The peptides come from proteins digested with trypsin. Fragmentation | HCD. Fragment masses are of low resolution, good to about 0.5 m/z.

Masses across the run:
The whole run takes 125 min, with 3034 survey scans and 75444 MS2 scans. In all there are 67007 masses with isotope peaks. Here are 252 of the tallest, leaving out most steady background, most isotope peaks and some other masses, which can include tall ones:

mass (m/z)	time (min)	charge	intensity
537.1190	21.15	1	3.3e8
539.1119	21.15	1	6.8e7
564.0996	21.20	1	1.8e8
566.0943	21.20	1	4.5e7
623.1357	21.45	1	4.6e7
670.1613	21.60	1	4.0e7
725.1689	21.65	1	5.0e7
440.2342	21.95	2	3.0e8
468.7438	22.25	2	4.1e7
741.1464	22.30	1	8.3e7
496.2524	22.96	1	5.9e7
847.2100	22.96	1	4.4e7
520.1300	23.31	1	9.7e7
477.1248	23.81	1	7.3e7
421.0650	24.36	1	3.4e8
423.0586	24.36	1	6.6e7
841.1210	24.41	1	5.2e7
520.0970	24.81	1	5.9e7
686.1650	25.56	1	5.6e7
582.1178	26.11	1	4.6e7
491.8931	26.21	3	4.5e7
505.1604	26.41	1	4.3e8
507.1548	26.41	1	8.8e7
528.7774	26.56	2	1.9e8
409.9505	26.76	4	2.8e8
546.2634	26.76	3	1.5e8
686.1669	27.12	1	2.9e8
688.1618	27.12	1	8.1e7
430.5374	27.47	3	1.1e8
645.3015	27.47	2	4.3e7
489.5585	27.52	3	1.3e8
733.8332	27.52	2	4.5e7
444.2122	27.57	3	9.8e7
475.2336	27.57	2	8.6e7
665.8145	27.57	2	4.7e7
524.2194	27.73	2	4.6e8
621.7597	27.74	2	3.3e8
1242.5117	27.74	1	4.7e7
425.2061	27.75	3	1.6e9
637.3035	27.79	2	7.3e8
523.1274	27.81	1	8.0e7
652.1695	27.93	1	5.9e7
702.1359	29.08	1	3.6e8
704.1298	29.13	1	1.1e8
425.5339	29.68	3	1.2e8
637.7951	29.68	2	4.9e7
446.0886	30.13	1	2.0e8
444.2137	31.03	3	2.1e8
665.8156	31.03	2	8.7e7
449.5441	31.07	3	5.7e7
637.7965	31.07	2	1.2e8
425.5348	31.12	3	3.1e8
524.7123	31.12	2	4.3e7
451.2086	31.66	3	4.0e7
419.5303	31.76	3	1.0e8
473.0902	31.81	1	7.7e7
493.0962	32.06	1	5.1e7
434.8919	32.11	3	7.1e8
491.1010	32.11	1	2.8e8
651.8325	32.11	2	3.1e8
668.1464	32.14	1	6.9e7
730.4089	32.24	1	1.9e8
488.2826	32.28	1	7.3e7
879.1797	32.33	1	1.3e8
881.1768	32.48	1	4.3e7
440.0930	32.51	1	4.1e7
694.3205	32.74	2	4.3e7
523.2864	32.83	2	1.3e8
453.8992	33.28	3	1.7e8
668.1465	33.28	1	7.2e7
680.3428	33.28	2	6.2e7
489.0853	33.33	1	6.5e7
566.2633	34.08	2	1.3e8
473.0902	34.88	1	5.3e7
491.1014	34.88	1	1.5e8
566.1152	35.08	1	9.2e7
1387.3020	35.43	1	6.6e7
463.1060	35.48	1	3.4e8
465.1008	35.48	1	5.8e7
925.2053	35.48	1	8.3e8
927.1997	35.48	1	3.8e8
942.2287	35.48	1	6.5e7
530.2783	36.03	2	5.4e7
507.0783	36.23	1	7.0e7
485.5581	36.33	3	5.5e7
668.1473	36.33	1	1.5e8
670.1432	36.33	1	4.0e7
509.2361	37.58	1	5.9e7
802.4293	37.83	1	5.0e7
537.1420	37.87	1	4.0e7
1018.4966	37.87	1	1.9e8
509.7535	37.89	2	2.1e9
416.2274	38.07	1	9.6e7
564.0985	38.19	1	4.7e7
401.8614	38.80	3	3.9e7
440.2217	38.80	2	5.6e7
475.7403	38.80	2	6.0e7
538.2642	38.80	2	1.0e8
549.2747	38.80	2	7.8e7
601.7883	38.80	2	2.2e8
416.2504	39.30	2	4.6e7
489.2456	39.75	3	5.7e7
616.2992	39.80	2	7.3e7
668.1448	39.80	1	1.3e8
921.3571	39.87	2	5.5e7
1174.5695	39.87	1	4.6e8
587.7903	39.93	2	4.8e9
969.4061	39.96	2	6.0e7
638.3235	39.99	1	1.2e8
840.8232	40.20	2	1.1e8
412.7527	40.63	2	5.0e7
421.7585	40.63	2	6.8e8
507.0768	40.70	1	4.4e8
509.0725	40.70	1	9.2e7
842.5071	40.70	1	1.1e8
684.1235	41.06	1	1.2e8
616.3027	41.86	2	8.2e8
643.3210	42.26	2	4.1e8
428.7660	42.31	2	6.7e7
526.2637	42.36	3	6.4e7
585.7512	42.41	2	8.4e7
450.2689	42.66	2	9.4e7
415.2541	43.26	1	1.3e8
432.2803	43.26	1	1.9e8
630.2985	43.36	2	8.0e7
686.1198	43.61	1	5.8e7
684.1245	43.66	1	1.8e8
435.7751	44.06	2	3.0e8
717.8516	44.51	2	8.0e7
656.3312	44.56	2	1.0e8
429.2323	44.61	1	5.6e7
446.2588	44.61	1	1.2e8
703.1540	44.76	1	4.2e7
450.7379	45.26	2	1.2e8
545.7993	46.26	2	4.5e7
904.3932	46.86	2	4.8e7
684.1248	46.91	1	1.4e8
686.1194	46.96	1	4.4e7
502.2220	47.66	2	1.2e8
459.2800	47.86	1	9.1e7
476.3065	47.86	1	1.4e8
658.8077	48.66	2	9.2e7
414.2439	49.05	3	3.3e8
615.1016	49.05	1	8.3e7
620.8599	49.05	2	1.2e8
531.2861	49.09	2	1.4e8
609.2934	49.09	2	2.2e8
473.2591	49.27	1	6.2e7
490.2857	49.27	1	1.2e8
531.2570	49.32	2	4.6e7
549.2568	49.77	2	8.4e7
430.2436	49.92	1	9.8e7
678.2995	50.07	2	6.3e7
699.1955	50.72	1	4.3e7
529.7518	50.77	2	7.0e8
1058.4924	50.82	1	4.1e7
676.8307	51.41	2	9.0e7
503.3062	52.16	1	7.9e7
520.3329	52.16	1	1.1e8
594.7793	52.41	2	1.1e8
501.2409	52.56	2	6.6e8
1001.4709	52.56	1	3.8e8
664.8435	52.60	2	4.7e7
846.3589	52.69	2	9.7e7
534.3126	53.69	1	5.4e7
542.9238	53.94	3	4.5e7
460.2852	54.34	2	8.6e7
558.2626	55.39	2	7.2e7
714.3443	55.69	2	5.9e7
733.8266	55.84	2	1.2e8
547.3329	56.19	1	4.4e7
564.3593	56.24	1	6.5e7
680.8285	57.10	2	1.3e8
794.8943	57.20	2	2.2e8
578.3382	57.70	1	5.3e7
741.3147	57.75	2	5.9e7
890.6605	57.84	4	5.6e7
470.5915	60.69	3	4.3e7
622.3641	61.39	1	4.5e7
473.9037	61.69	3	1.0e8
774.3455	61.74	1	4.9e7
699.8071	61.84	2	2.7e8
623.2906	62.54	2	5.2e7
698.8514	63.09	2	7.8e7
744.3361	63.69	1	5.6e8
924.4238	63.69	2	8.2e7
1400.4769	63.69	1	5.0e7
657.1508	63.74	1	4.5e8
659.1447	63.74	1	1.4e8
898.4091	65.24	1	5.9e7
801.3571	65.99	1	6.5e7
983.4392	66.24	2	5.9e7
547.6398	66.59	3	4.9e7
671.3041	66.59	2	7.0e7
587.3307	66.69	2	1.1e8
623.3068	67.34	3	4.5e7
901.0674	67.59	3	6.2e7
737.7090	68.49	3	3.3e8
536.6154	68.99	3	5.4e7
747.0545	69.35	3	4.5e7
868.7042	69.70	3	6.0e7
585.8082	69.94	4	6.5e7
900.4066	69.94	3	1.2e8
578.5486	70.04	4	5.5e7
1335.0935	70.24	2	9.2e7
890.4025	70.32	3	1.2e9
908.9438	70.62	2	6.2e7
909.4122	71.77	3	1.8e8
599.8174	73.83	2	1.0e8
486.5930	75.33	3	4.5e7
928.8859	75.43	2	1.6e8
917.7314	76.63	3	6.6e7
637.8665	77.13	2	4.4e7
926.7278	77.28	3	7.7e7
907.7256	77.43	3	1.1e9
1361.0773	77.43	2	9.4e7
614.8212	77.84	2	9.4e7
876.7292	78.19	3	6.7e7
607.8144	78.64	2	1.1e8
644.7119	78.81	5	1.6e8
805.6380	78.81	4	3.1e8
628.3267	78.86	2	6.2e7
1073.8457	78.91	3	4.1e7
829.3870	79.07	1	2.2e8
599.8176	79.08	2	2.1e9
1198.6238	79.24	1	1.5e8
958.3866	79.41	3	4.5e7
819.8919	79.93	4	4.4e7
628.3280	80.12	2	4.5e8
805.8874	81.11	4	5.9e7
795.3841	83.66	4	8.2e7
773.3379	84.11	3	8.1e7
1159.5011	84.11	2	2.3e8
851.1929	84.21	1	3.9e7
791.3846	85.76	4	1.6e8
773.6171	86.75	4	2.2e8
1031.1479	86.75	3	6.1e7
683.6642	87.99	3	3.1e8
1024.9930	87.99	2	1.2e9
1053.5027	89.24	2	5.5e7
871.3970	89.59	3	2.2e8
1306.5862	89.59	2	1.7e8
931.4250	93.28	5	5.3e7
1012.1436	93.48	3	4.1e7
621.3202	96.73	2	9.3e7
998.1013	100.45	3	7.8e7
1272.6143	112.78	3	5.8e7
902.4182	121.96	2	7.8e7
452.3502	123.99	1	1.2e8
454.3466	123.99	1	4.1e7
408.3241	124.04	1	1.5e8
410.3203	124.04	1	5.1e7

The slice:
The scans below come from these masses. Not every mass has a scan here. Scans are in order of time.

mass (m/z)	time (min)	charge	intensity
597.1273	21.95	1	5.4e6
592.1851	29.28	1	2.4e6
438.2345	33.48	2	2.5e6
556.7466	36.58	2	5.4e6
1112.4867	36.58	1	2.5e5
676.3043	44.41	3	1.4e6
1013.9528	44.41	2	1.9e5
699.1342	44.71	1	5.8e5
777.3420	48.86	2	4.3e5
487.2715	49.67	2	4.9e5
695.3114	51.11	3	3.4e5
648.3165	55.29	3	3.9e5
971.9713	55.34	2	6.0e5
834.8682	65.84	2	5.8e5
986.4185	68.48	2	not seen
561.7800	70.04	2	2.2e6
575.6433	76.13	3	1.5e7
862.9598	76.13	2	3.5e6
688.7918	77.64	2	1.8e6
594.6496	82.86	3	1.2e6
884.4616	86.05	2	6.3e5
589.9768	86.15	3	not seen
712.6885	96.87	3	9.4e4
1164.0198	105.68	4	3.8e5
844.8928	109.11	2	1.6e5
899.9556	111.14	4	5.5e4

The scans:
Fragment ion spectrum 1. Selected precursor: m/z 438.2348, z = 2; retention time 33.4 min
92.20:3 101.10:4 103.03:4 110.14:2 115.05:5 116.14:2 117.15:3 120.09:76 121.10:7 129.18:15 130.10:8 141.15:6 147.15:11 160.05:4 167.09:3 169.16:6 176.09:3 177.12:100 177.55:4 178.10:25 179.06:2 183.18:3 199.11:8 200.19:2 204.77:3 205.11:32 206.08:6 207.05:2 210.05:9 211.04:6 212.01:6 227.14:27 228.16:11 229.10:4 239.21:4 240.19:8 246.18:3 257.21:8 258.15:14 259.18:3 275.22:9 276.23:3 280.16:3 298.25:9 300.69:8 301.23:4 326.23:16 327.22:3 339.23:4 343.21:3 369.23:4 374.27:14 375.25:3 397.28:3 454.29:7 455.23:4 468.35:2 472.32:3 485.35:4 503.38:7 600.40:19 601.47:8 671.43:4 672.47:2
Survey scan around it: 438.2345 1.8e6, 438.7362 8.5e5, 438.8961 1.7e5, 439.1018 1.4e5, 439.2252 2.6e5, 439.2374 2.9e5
Peak annotations:
147.15,y1
275.22,y2
374.27,y3
503.38,y4
600.40,y5
300.69,y5^2+
671.43,y6
205.11,b2
129.18,y1-H2O
257.21,y2-H2O
485.35,y4-H2O
177.12,a2
258.15,b3-H2O or y2-NH3
120.09,Imm-F
375.25,y3 isotope
601.47,y5 isotope
672.47,y6 isotope
Proposed sequence: GFAPEVQK
Match confidence: 99%
Also possible: none

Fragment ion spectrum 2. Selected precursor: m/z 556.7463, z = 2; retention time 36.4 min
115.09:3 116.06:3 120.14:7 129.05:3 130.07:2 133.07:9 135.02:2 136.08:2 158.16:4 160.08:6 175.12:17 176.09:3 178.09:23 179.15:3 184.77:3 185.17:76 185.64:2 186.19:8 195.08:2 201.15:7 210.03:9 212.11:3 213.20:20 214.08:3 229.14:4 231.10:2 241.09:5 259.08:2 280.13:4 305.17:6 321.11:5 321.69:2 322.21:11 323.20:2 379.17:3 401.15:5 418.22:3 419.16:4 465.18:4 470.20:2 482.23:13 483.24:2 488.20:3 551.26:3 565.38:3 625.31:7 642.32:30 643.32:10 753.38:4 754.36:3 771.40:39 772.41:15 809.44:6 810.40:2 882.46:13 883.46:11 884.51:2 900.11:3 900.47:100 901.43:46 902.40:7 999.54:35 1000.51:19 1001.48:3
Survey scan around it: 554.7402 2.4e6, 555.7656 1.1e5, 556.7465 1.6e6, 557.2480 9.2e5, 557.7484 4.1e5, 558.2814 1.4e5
Peak annotations:
175.12,y1
322.21,y2
482.23,y3
642.32,y4
321.69,y4^2+
771.40,y5
900.47,y6
999.54,y7
213.20,b2
158.16,y1-NH3
305.17,y2-NH3
465.18,y3-NH3
625.31,y4-NH3
753.38,y5-H2O
882.46,y6-H2O
185.17,a2
120.14,Imm-F
483.24,y3 isotope
643.32,y4 isotope
772.41,y5 isotope
901.43,y6 isotope
1000.51,y7 isotope
Proposed sequence: IVEEC[Carbamidomethyl]C[Carbamidomethyl]FR
Match confidence: 99%
Also possible: none

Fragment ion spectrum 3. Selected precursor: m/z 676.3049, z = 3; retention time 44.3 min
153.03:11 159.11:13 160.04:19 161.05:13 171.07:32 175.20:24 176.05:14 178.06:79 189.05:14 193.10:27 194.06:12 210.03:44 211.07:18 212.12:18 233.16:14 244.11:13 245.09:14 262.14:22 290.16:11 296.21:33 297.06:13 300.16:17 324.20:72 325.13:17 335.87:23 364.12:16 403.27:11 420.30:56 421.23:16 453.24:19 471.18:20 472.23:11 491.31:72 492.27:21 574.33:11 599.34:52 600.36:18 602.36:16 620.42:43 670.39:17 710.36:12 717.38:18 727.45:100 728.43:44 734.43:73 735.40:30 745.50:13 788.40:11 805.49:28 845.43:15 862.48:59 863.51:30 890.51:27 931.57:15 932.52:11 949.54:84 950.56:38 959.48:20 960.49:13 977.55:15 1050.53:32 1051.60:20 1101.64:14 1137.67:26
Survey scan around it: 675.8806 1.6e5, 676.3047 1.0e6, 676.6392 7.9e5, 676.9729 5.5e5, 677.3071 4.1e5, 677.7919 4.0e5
Peak annotations:
175.20,y1
262.14,y2
420.30,y4
491.31,y5
620.42,y6
734.43,y7
805.49,y8
862.48,y9
949.54,y10
1050.53,y11
1137.67,y12
324.20,b2
599.34,b4
300.16,b4^2+
670.39,b5
335.87,b5^2+
727.45,b6
890.51,b7
977.55,b8
602.36,y6-H2O
717.38,y7-NH3
788.40,y8-NH3
845.43,y9-NH3
453.24,b3-H2O
710.36,b6-NH3
959.48,b8-H2O
574.33,b10-H2O^2+
296.21,a2
403.27,y4-NH3 or y8^2+
159.11,Imm-W
421.23,y4 isotope
492.27,y5 isotope
600.36,b4 isotope
728.43,b6 isotope
735.40,y7 isotope
863.51,y9 isotope
950.56,y10 isotope
1051.60,y11 isotope
Proposed sequence: HWFQAGYSTSGANEAGTSR
Match confidence: 99%
Also possible: none

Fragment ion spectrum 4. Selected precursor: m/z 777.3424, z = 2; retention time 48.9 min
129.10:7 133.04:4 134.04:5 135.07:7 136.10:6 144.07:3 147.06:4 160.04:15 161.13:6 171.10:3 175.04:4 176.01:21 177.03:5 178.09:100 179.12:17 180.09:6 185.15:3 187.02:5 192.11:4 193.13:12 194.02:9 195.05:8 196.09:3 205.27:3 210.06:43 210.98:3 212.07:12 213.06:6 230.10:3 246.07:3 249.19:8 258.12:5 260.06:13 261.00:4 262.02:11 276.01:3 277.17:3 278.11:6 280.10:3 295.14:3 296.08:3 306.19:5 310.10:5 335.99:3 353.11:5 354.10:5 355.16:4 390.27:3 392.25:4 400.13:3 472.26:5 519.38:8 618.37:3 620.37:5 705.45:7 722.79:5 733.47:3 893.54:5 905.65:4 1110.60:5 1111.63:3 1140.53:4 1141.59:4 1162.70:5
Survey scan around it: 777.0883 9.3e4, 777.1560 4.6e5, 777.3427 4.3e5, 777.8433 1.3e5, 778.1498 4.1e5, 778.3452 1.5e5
Peak annotations:
147.06,y1
276.01,y2
390.27,y3
519.38,y4
618.37,y5
705.45,y6
277.17,b2
392.25,b3
129.10,y1-H2O
258.12,y2-H2O
260.06,b2-NH3
249.19,a2
Proposed sequence: FEDPC[Carbamidomethyl]SLSVENEK
Match confidence: 90%
Also possible: none

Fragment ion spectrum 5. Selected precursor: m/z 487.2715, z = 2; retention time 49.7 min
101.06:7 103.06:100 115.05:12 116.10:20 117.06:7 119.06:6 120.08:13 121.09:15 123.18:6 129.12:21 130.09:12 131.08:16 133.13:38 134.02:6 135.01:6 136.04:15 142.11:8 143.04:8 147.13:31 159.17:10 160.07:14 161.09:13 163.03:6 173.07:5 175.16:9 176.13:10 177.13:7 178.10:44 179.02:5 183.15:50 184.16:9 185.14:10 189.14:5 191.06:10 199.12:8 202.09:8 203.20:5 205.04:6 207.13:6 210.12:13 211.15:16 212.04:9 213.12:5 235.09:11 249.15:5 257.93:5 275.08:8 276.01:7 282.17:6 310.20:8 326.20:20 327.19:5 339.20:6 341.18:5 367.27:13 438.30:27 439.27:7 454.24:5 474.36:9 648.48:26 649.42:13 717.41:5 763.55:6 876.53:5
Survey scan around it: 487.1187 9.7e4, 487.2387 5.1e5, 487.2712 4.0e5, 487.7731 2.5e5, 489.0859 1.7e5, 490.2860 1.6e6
Peak annotations:
147.13,y1
310.20,y2
367.27,y3
438.30,y4
648.48,y6
763.55,y7
876.53,y8
211.15,b2
326.20,b3
129.12,y1-H2O
183.15,a2
136.04,Imm-Y
439.27,y4 isotope
649.42,y6 isotope
Proposed sequence: PLDPIAGYK
Match confidence: 99%
Also possible: none

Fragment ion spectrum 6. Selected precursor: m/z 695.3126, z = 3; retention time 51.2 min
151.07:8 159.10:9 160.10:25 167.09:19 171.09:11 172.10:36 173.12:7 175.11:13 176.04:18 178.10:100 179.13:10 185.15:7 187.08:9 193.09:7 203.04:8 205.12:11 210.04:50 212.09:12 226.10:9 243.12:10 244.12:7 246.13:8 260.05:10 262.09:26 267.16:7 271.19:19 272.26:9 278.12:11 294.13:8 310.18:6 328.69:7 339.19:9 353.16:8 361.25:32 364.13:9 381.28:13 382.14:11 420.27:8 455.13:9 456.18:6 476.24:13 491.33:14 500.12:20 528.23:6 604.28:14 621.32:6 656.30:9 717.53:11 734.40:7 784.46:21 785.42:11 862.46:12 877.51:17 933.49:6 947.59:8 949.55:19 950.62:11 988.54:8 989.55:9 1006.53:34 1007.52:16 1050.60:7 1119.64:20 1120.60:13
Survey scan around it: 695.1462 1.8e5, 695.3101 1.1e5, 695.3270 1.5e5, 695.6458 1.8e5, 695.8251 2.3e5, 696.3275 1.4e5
Peak annotations:
175.11,y1
262.09,y2
420.27,y4
491.33,y5
246.13,y5^2+
734.40,y7
862.46,y9
949.55,y10
1050.60,y11
381.28,b2
528.23,b3
656.30,b4
328.69,b4^2+
784.46,b6
947.59,b7
167.09,a1
353.16,a2
1006.53,a8
159.10,Imm-W
785.42,b6 isotope
950.62,y10 isotope
Proposed sequence: [Carbamidomethyl]-HWFQAGYSTSGANEAGTSR
Match confidence: 45%
Also possible: H[Carbamidomethyl]WFQAGYSTSGANEAGTSR [25%]
Positional isomers that this scan does not fully resolve.

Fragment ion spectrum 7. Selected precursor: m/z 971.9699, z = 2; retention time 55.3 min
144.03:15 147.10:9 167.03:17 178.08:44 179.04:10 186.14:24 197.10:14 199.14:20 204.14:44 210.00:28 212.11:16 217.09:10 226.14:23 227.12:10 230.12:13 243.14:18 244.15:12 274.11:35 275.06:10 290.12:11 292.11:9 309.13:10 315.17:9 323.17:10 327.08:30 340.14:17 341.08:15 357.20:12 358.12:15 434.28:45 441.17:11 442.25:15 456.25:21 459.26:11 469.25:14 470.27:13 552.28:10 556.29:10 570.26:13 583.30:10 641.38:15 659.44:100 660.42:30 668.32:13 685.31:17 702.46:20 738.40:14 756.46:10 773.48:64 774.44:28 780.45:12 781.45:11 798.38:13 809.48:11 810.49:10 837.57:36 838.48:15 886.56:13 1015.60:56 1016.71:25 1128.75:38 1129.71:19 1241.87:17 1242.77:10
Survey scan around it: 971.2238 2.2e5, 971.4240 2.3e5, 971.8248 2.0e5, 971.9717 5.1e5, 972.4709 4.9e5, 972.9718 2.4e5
Peak annotations:
147.10,y1
204.14,y2
434.28,y4
659.44,y6
773.48,y7
886.56,y8
1015.60,y9
1128.75,y10
1241.87,y11
217.09,b2
459.26,b4
702.46,b6
186.14,y2-H2O
315.17,y3-H2O
641.38,y6-H2O
756.46,y7-NH3
199.14,b2-H2O
327.08,b3-H2O
441.17,b4-H2O
442.25,b4-NH3
556.29,b5-NH3
685.31,b6-NH3
798.38,b7-NH3
660.42,y6 isotope
774.44,y7 isotope
1016.71,y9 isotope
1129.71,y10 isotope
1242.77,y11 isotope
Proposed sequence: DTQNNELIEINPQTEGK
Match confidence: 99%
Also possible: none

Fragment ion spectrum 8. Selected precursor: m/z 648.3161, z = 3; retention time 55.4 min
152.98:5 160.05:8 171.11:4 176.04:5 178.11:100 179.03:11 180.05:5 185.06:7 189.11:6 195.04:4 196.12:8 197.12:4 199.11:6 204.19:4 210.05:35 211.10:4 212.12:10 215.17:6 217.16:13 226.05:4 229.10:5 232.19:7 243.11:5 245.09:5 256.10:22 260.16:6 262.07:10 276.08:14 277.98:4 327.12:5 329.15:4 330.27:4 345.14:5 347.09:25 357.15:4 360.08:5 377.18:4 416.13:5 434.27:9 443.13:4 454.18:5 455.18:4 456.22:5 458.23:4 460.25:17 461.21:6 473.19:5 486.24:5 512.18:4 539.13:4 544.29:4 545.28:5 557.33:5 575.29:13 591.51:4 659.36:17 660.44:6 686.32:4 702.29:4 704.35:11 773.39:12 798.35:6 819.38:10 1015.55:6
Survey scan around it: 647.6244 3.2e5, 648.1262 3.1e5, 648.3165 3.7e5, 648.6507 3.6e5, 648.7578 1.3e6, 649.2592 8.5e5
Same neutral mass as scan 7, at another charge and at about the same time. Shared peaks include that scan's b2, b6, y2, y4, y6, y7 and y9.
Peak annotations:
204.19,y2
434.27,y4
659.36,y6
773.39,y7
1015.55,y9
217.16,b2
345.14,b3
702.29,b6
544.29,y5-H2O
199.11,b2-H2O
327.12,b3-H2O
798.35,b7-NH3
189.11,a2
660.44,y6 isotope
Proposed sequence: DTQNNELIEINPQTEGK
Match confidence: 99%
Also possible: none

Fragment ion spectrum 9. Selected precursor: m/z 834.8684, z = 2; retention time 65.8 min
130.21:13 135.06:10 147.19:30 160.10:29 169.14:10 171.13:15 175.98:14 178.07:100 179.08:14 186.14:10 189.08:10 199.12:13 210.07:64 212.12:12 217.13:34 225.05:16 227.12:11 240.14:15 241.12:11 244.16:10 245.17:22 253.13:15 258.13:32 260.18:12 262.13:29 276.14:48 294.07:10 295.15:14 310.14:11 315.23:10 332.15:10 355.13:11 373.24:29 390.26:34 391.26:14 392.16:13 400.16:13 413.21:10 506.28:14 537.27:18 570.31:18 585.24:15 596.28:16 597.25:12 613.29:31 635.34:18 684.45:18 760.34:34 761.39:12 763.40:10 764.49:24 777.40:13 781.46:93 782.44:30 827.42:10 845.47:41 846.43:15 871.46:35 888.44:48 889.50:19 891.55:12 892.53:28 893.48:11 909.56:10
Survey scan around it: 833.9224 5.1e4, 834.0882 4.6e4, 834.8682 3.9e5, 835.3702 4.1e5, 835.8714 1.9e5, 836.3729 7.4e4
Peak annotations:
147.19,y1
276.14,y2
390.26,y3
537.27,y4
684.45,y5
781.46,y6
909.56,y7
613.29,b5
760.34,b6
888.44,b7
373.24,y3-NH3
891.55,y7-H2O
892.53,y7-NH3
585.24,a5
761.39,b6 isotope
782.44,y6 isotope
889.50,b7 isotope
893.48,y7-NH3 isotope
Proposed sequence: [Carbamyl]-TSEDHFQPFFNEK
Match confidence: 40%
Also possible: none

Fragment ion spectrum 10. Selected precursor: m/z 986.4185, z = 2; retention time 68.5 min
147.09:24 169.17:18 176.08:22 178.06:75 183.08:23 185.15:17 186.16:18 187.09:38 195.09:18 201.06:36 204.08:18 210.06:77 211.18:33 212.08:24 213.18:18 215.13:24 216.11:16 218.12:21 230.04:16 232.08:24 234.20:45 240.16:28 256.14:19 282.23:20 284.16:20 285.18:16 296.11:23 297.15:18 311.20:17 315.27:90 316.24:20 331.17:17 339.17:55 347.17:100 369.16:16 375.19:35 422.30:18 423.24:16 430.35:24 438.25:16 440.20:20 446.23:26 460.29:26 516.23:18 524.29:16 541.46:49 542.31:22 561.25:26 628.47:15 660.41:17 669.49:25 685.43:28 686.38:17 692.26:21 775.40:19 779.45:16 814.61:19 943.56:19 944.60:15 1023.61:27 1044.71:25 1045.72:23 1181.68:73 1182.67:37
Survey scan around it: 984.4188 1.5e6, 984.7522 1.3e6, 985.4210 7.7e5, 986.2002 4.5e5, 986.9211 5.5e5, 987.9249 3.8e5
Peak annotations:
147.09,y1
218.12,y2
315.27,y3
430.35,y4
660.41,y6
775.40,y7
1023.61,y9
1181.68,y11
215.13,b2
375.19,b3
446.23,b4
561.25,b5
692.26,b6
187.09,a2
347.17,a3
1182.67,y11 isotope
Proposed sequence: DVC[Carbamidomethyl]ADMVGTFTDTEDPAK
Match confidence: 99%
Also possible: none

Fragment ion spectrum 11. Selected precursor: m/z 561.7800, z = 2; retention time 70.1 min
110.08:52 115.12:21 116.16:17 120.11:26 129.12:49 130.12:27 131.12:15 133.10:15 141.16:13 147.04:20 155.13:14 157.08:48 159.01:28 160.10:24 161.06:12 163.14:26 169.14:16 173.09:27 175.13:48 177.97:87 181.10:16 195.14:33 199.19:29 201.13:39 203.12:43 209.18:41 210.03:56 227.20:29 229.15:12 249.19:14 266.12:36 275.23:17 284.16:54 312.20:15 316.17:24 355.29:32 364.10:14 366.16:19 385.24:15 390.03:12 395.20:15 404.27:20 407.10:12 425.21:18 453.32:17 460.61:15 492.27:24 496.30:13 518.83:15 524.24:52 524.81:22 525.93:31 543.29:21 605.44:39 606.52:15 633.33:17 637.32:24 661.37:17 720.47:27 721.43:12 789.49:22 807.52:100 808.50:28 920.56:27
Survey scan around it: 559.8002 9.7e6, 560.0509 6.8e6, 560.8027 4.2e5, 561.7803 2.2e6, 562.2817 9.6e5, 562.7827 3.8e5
Peak annotations:
147.04,y1
284.16,y2
355.29,y3
492.27,y4
605.44,y5
720.47,y6
807.52,y7
404.27,y7^2+
920.56,y8
203.12,b2
316.17,b3
129.12,y1-H2O
789.49,y7-H2O
385.24,b4-H2O
175.13,a2
110.08,Imm-H
606.52,y5 isotope
721.43,y6 isotope
808.50,y7 isotope
Proposed sequence: SDLSDLHAHK
Match confidence: 99%
Also possible: none

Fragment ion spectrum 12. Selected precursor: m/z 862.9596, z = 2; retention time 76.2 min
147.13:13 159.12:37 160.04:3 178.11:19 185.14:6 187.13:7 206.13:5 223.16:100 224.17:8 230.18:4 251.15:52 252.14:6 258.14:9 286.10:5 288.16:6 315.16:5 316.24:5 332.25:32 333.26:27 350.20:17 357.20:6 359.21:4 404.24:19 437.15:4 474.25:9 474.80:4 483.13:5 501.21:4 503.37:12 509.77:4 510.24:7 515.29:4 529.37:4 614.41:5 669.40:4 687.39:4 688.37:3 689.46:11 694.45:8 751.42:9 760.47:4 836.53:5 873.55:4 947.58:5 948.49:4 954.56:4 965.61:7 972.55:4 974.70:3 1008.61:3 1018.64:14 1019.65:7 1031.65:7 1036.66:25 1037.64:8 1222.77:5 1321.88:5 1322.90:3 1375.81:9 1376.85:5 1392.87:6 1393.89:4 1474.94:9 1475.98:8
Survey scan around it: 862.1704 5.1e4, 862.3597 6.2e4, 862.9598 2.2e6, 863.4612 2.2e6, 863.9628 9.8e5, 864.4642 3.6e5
Peak annotations:
147.13,y1
333.26,y2
404.24,y3
503.37,y4
689.46,y5
760.47,y6
974.70,y8
1031.65,y9
1375.81,y12
1474.94,y13
251.15,b2
350.20,b3
694.45,b6
751.42,b7
965.61,b9
1036.66,b10
1222.77,b11
1321.88,b12
1392.87,b13
315.16,y2-H2O
332.25,b3-H2O
947.58,b9-H2O
1018.64,b10-H2O
223.16,a2
836.53,a8
1008.61,a10
159.12,Imm-W
1037.64,b10 isotope
1322.90,b12 isotope
1376.85,y12 isotope
1393.89,b13 isotope
1475.98,y13 isotope
Proposed sequence: HIVSEQGITAWVAWK
Match confidence: 99%
Also possible: none

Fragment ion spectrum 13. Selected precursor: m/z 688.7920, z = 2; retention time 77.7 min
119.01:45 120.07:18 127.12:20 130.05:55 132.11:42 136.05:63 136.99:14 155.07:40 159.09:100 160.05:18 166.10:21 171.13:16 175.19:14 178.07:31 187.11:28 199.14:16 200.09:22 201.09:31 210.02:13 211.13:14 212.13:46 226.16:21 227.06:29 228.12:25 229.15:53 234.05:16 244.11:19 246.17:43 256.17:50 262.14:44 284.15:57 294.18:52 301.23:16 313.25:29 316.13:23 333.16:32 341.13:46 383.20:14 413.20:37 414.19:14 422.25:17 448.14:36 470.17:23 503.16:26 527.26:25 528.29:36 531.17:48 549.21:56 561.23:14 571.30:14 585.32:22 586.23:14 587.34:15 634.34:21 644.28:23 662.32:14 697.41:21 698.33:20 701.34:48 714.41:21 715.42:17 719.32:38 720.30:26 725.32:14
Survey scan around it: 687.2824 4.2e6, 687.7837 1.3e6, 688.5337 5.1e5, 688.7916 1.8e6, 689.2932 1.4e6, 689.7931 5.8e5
Peak annotations:
132.11,y1
246.17,y2
561.23,y4
715.42,y6
262.14,b2
549.21,b5
662.32,b6
719.32,b7
697.41,y6-H2O
244.11,b2-H2O
301.23,b3-H2O
531.17,b5-H2O
644.28,b6-H2O
701.34,b7-H2O
234.05,a2
159.09,Imm-W
Proposed sequence: TC[Carbamidomethyl]GDDIGPWENL
Match confidence: 99%
Also possible: none

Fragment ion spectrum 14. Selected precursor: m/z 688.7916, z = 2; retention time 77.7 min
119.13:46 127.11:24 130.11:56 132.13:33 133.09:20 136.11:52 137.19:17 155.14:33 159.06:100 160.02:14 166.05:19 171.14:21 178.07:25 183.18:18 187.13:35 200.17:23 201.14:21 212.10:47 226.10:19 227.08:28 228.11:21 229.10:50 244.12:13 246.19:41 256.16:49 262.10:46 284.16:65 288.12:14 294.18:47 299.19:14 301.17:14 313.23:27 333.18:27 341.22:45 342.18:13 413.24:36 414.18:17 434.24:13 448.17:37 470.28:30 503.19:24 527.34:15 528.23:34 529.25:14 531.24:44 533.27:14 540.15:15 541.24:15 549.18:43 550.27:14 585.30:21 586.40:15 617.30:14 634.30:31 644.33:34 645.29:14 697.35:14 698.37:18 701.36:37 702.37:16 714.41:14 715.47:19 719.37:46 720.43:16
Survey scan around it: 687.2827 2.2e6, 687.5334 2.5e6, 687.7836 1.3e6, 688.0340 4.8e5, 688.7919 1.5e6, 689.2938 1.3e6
Same precursor as scan 13 and at about the same time. Shared peaks include that scan's b2, b5, b7, y1, y2 and y6.
Peak annotations:
132.13,y1
246.19,y2
715.47,y6
262.10,b2
434.24,b4
549.18,b5
719.37,b7
697.35,y6-H2O
698.37,y6-NH3
244.12,b2-H2O
301.17,b3-H2O
159.06,Imm-W
550.27,b5 isotope
720.43,b7 isotope
Proposed sequence: TC[Carbamidomethyl]GDDIGPWENL
Match confidence: 99%
Also possible: none

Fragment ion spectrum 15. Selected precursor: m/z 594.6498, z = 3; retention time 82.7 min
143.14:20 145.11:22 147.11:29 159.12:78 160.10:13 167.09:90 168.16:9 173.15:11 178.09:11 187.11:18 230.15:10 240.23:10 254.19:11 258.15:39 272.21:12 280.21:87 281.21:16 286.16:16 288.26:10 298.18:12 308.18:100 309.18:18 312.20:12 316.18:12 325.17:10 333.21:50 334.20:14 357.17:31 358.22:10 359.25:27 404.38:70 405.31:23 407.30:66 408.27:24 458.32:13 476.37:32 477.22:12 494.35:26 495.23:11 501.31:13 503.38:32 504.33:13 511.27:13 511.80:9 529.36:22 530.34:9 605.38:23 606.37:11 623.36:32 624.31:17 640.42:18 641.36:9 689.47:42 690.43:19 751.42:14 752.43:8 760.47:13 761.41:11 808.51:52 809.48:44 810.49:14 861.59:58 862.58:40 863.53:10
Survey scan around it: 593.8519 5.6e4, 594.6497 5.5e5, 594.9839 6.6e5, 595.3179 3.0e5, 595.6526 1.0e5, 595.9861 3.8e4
Peak annotations:
147.11,y1
333.21,y2
404.38,y3
503.38,y4
689.47,y5
760.47,y6
861.59,y7
308.18,b2
407.30,b3
494.35,b4
623.36,b5
312.20,b5^2+
751.42,b6
808.51,b7
511.80,b9^2+
640.42,b11^2+
476.37,b4-H2O
605.38,b5-H2O
280.21,a2
167.09,a1 or y2^2+
159.12,Imm-W
405.31,y3 isotope
408.27,b3 isotope
477.22,b4-H2O isotope
495.23,b4 isotope
504.33,y4 isotope
606.37,b5-H2O isotope
624.31,b5 isotope
690.43,y5 isotope
752.43,b6 isotope
862.58,y7 isotope
Proposed sequence: [Carbamidomethyl]-HIVSEQGITAWVAWK
Match confidence: 40%
Also possible: H[Carbamidomethyl]IVSEQGITAWVAWK [35%]
Positional isomers that this scan does not fully resolve.

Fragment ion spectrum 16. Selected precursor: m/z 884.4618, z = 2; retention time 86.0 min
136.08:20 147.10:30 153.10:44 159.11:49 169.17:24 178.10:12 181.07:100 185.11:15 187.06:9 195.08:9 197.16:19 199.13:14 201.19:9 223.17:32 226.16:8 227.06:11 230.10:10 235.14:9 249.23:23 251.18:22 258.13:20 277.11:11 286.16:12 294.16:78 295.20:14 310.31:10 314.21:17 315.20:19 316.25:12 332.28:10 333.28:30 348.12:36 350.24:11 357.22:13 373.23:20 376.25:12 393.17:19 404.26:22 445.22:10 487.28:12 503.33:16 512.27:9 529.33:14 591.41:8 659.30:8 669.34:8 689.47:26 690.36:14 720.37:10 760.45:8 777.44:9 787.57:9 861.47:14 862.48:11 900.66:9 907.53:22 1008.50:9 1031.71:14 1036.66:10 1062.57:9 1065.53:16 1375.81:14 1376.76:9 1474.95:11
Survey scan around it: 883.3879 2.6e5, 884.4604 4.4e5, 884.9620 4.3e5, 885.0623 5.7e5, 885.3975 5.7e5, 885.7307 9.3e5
Against scan 12, this peptide measures about 43.00 Da heavier. Recurring here: that scan's y1, y2, y3, y4, y5, y6, y9 and y12. Shifted by that mass: that scan's b2 to 294.16, b3 to 393.17, b9 to 1008.50.
Peak annotations:
147.10,y1
333.28,y2
404.26,y3
503.33,y4
689.47,y5
760.45,y6
861.47,y7
1031.71,y9
1375.81,y12
181.07,b1
294.16,b2
393.17,b3
907.53,b8
1008.50,b9
315.20,y2-H2O
591.41,b5-H2O
720.37,b6-NH3
777.44,b7-NH3
1062.57,b10-NH3
153.10,a1
159.11,Imm-W
690.36,y5 isotope
1376.76,y12 isotope
Proposed sequence: [Carbamyl]-HIVSEQGITAWVAWK
Match confidence: 90%
Also possible: none

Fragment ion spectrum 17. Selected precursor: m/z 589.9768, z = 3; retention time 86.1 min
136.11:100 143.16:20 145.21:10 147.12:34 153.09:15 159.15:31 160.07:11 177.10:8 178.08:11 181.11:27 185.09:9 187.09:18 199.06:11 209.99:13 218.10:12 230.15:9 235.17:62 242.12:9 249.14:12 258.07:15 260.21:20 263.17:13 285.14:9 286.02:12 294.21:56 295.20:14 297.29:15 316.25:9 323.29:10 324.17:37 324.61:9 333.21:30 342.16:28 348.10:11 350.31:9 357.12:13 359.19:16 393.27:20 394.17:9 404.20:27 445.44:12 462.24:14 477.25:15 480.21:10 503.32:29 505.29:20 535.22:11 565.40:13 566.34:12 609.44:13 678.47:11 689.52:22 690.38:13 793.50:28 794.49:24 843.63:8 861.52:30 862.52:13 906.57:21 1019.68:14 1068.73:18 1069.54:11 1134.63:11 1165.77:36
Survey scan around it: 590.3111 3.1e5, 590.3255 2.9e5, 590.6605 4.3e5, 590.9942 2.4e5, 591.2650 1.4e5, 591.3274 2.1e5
Same neutral mass as scan 16, in a different charge state and at about the same time. Shared peaks include that scan's b2, b3, y1, y2, y3, y4, y5 and y7.
Peak annotations:
147.12,y1
333.21,y2
404.20,y3
503.32,y4
689.52,y5
861.52,y7
181.11,b1
294.21,b2
393.27,b3
480.21,b4
609.44,b5
316.25,y2-NH3
462.24,b4-H2O
445.44,b8-H2O^2+
153.09,a1
159.15,Imm-W
862.52,y7 isotope
Proposed sequence: [Carbamyl]-HIVSEQGITAWVAWK
Match confidence: 90%
Also possible: none

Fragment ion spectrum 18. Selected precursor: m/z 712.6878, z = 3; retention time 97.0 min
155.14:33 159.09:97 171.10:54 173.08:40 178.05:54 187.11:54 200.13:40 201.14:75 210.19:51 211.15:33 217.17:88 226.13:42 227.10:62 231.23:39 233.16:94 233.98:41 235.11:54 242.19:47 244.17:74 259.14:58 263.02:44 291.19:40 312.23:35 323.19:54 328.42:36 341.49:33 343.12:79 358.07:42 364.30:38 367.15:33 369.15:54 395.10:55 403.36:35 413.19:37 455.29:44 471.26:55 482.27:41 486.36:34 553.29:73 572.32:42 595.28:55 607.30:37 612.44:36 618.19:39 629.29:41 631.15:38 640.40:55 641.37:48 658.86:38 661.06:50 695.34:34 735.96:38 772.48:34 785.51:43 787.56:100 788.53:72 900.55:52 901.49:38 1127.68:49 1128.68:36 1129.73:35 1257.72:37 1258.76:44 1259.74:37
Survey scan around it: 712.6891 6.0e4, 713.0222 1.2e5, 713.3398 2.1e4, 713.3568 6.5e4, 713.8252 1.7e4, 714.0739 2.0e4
Peak annotations:
233.16,y2
244.17,b2
171.10,b3^2+
640.40,b6
900.55,b8
572.32,b10^2+
1257.72,b11
629.29,b11^2+
901.49,b8 isotope
Proposed sequence: KDPEGLFLQDNIVAEFSVD
Match confidence: 65%
Also possible: none

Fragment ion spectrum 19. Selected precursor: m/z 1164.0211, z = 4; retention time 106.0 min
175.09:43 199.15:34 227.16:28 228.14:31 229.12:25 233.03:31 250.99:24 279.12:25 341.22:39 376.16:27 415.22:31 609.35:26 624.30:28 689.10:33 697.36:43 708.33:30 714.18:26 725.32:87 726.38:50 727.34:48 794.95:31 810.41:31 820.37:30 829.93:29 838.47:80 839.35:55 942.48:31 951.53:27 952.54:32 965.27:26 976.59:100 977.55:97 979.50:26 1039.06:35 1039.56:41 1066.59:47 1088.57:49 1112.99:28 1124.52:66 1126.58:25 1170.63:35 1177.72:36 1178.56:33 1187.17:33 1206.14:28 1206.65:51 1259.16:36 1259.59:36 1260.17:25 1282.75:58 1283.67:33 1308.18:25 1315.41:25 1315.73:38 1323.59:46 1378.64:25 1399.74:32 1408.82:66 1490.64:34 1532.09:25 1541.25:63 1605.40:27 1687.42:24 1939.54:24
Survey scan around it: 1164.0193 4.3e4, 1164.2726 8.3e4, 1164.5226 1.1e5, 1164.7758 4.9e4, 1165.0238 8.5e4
Peak annotations:
810.41,y13^2+
952.54,y15^2+
199.15,b2
725.32,b19^3+
341.22,b3-H2O
1259.59,b11-H2O
820.37,b15-H2O^2+
Proposed sequence: VVC[Carbamidomethyl]DGAYRPVC[Carbamidomethyl]AHDGHTYDNDC[Carbamidomethyl]WRQQAEC[Carbamidomethyl]QQQRSIPM[Oxidation]K as its M+1 isotope
Match confidence: 30%
Also possible: EYESDFKNLYDFSYTFINSM[Oxidation]FYGFSEEDELLSFFSVAR [20%]
The evidence is split between these peptides.

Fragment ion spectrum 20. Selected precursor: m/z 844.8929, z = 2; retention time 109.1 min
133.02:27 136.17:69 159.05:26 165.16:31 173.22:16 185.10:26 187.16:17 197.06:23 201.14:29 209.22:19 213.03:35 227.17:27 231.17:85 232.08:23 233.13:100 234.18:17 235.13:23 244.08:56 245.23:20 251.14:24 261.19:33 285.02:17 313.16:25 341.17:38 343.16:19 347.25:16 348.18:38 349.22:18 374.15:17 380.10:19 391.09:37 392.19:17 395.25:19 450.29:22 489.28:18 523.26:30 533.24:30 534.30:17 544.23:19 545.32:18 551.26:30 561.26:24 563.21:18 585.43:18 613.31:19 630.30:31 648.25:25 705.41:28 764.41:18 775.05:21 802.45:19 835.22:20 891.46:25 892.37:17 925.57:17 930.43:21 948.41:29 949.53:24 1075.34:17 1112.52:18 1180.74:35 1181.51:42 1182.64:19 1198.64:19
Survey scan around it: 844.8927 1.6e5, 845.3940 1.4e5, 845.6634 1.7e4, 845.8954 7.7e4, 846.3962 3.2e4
Peak annotations:
231.17,y2
244.08,b2
391.09,b3
551.26,b4
648.25,b5
891.46,b7
948.41,b8
533.24,b4-H2O
630.30,b5-H2O
930.43,b8-H2O
523.26,a4
136.17,Imm-Y
892.37,b7 isotope
Proposed sequence: WGFC[Carbamidomethyl]PDQGYSLFLV
Match confidence: 99%
Also possible: none

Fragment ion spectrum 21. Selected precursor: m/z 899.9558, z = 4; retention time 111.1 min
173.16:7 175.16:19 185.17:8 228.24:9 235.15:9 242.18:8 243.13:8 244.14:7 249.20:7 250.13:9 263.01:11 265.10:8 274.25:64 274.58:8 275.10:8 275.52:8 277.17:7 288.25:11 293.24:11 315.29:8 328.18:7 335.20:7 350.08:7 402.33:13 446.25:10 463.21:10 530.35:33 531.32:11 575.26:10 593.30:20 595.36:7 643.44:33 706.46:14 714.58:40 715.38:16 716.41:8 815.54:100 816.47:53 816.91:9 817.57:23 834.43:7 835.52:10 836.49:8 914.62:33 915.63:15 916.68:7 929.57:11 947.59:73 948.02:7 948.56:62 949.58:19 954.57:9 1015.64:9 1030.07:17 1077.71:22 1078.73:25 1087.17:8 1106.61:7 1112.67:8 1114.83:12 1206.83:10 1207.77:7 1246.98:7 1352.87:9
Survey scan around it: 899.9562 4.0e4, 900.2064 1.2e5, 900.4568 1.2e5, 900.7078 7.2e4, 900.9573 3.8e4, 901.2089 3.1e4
Peak annotations:
175.16,y1
288.25,y2
402.33,y3
530.35,y4
643.44,y5
714.58,y6
815.54,y7
914.62,y8
1077.71,y9
1206.83,y10
274.25,b3
446.25,b5
593.30,b6
706.46,b7
834.43,b8
947.59,b9
948.02,b17^2+
1114.83,b20^2+
185.17,b2-H2O
575.26,b6-H2O
929.57,b9-H2O
531.32,y4 isotope
715.38,y6 isotope
816.47,y7 isotope
915.63,y8 isotope
1207.77,y10 isotope
Proposed sequence: DSADGFLKIPSKMDFELYLGYEYVTALQNLR
Match confidence: 99%
Also possible: none

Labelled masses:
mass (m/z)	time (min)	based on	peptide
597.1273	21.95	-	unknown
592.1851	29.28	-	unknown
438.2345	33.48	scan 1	GFAPEVQK
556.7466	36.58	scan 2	IVEEC[Carbamidomethyl]C[Carbamidomethyl]FR
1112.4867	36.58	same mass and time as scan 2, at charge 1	IVEEC[Carbamidomethyl]C[Carbamidomethyl]FR
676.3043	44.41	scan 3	HWFQAGYSTSGANEAGTSR
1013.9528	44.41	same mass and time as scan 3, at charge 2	HWFQAGYSTSGANEAGTSR
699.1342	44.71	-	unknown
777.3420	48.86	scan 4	FEDPC[Carbamidomethyl]SLSVENEK
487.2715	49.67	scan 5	PLDPIAGYK
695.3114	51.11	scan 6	[Carbamidomethyl]-HWFQAGYSTSGANEAGTSR (only a guess)
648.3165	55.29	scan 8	DTQNNELIEINPQTEGK
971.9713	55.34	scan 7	DTQNNELIEINPQTEGK
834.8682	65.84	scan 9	[Carbamyl]-TSEDHFQPFFNEK (only a guess)
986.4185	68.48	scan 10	DVC[Carbamidomethyl]ADMVGTFTDTEDPAK
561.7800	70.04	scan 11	SDLSDLHAHK
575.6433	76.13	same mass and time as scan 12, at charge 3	HIVSEQGITAWVAWK
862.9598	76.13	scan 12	HIVSEQGITAWVAWK
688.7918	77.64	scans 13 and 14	TC[Carbamidomethyl]GDDIGPWENL
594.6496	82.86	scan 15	[Carbamidomethyl]-HIVSEQGITAWVAWK (only a guess)
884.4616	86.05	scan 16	[Carbamyl]-HIVSEQGITAWVAWK
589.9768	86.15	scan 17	[Carbamyl]-HIVSEQGITAWVAWK
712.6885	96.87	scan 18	KDPEGLFLQDNIVAEFSVD (uncertain)
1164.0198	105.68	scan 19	VVC[Carbamidomethyl]DGAYRPVC[Carbamidomethyl]AHDGHTYDNDC[Carbamidomethyl]WRQQAEC[Carbamidomethyl]QQQRSIPM[Oxidation]K as its M+1 isotope (only a guess)
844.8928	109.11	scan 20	WGFC[Carbamidomethyl]PDQGYSLFLV
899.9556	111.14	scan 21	DSADGFLKIPSKMDFELYLGYEYVTALQNLR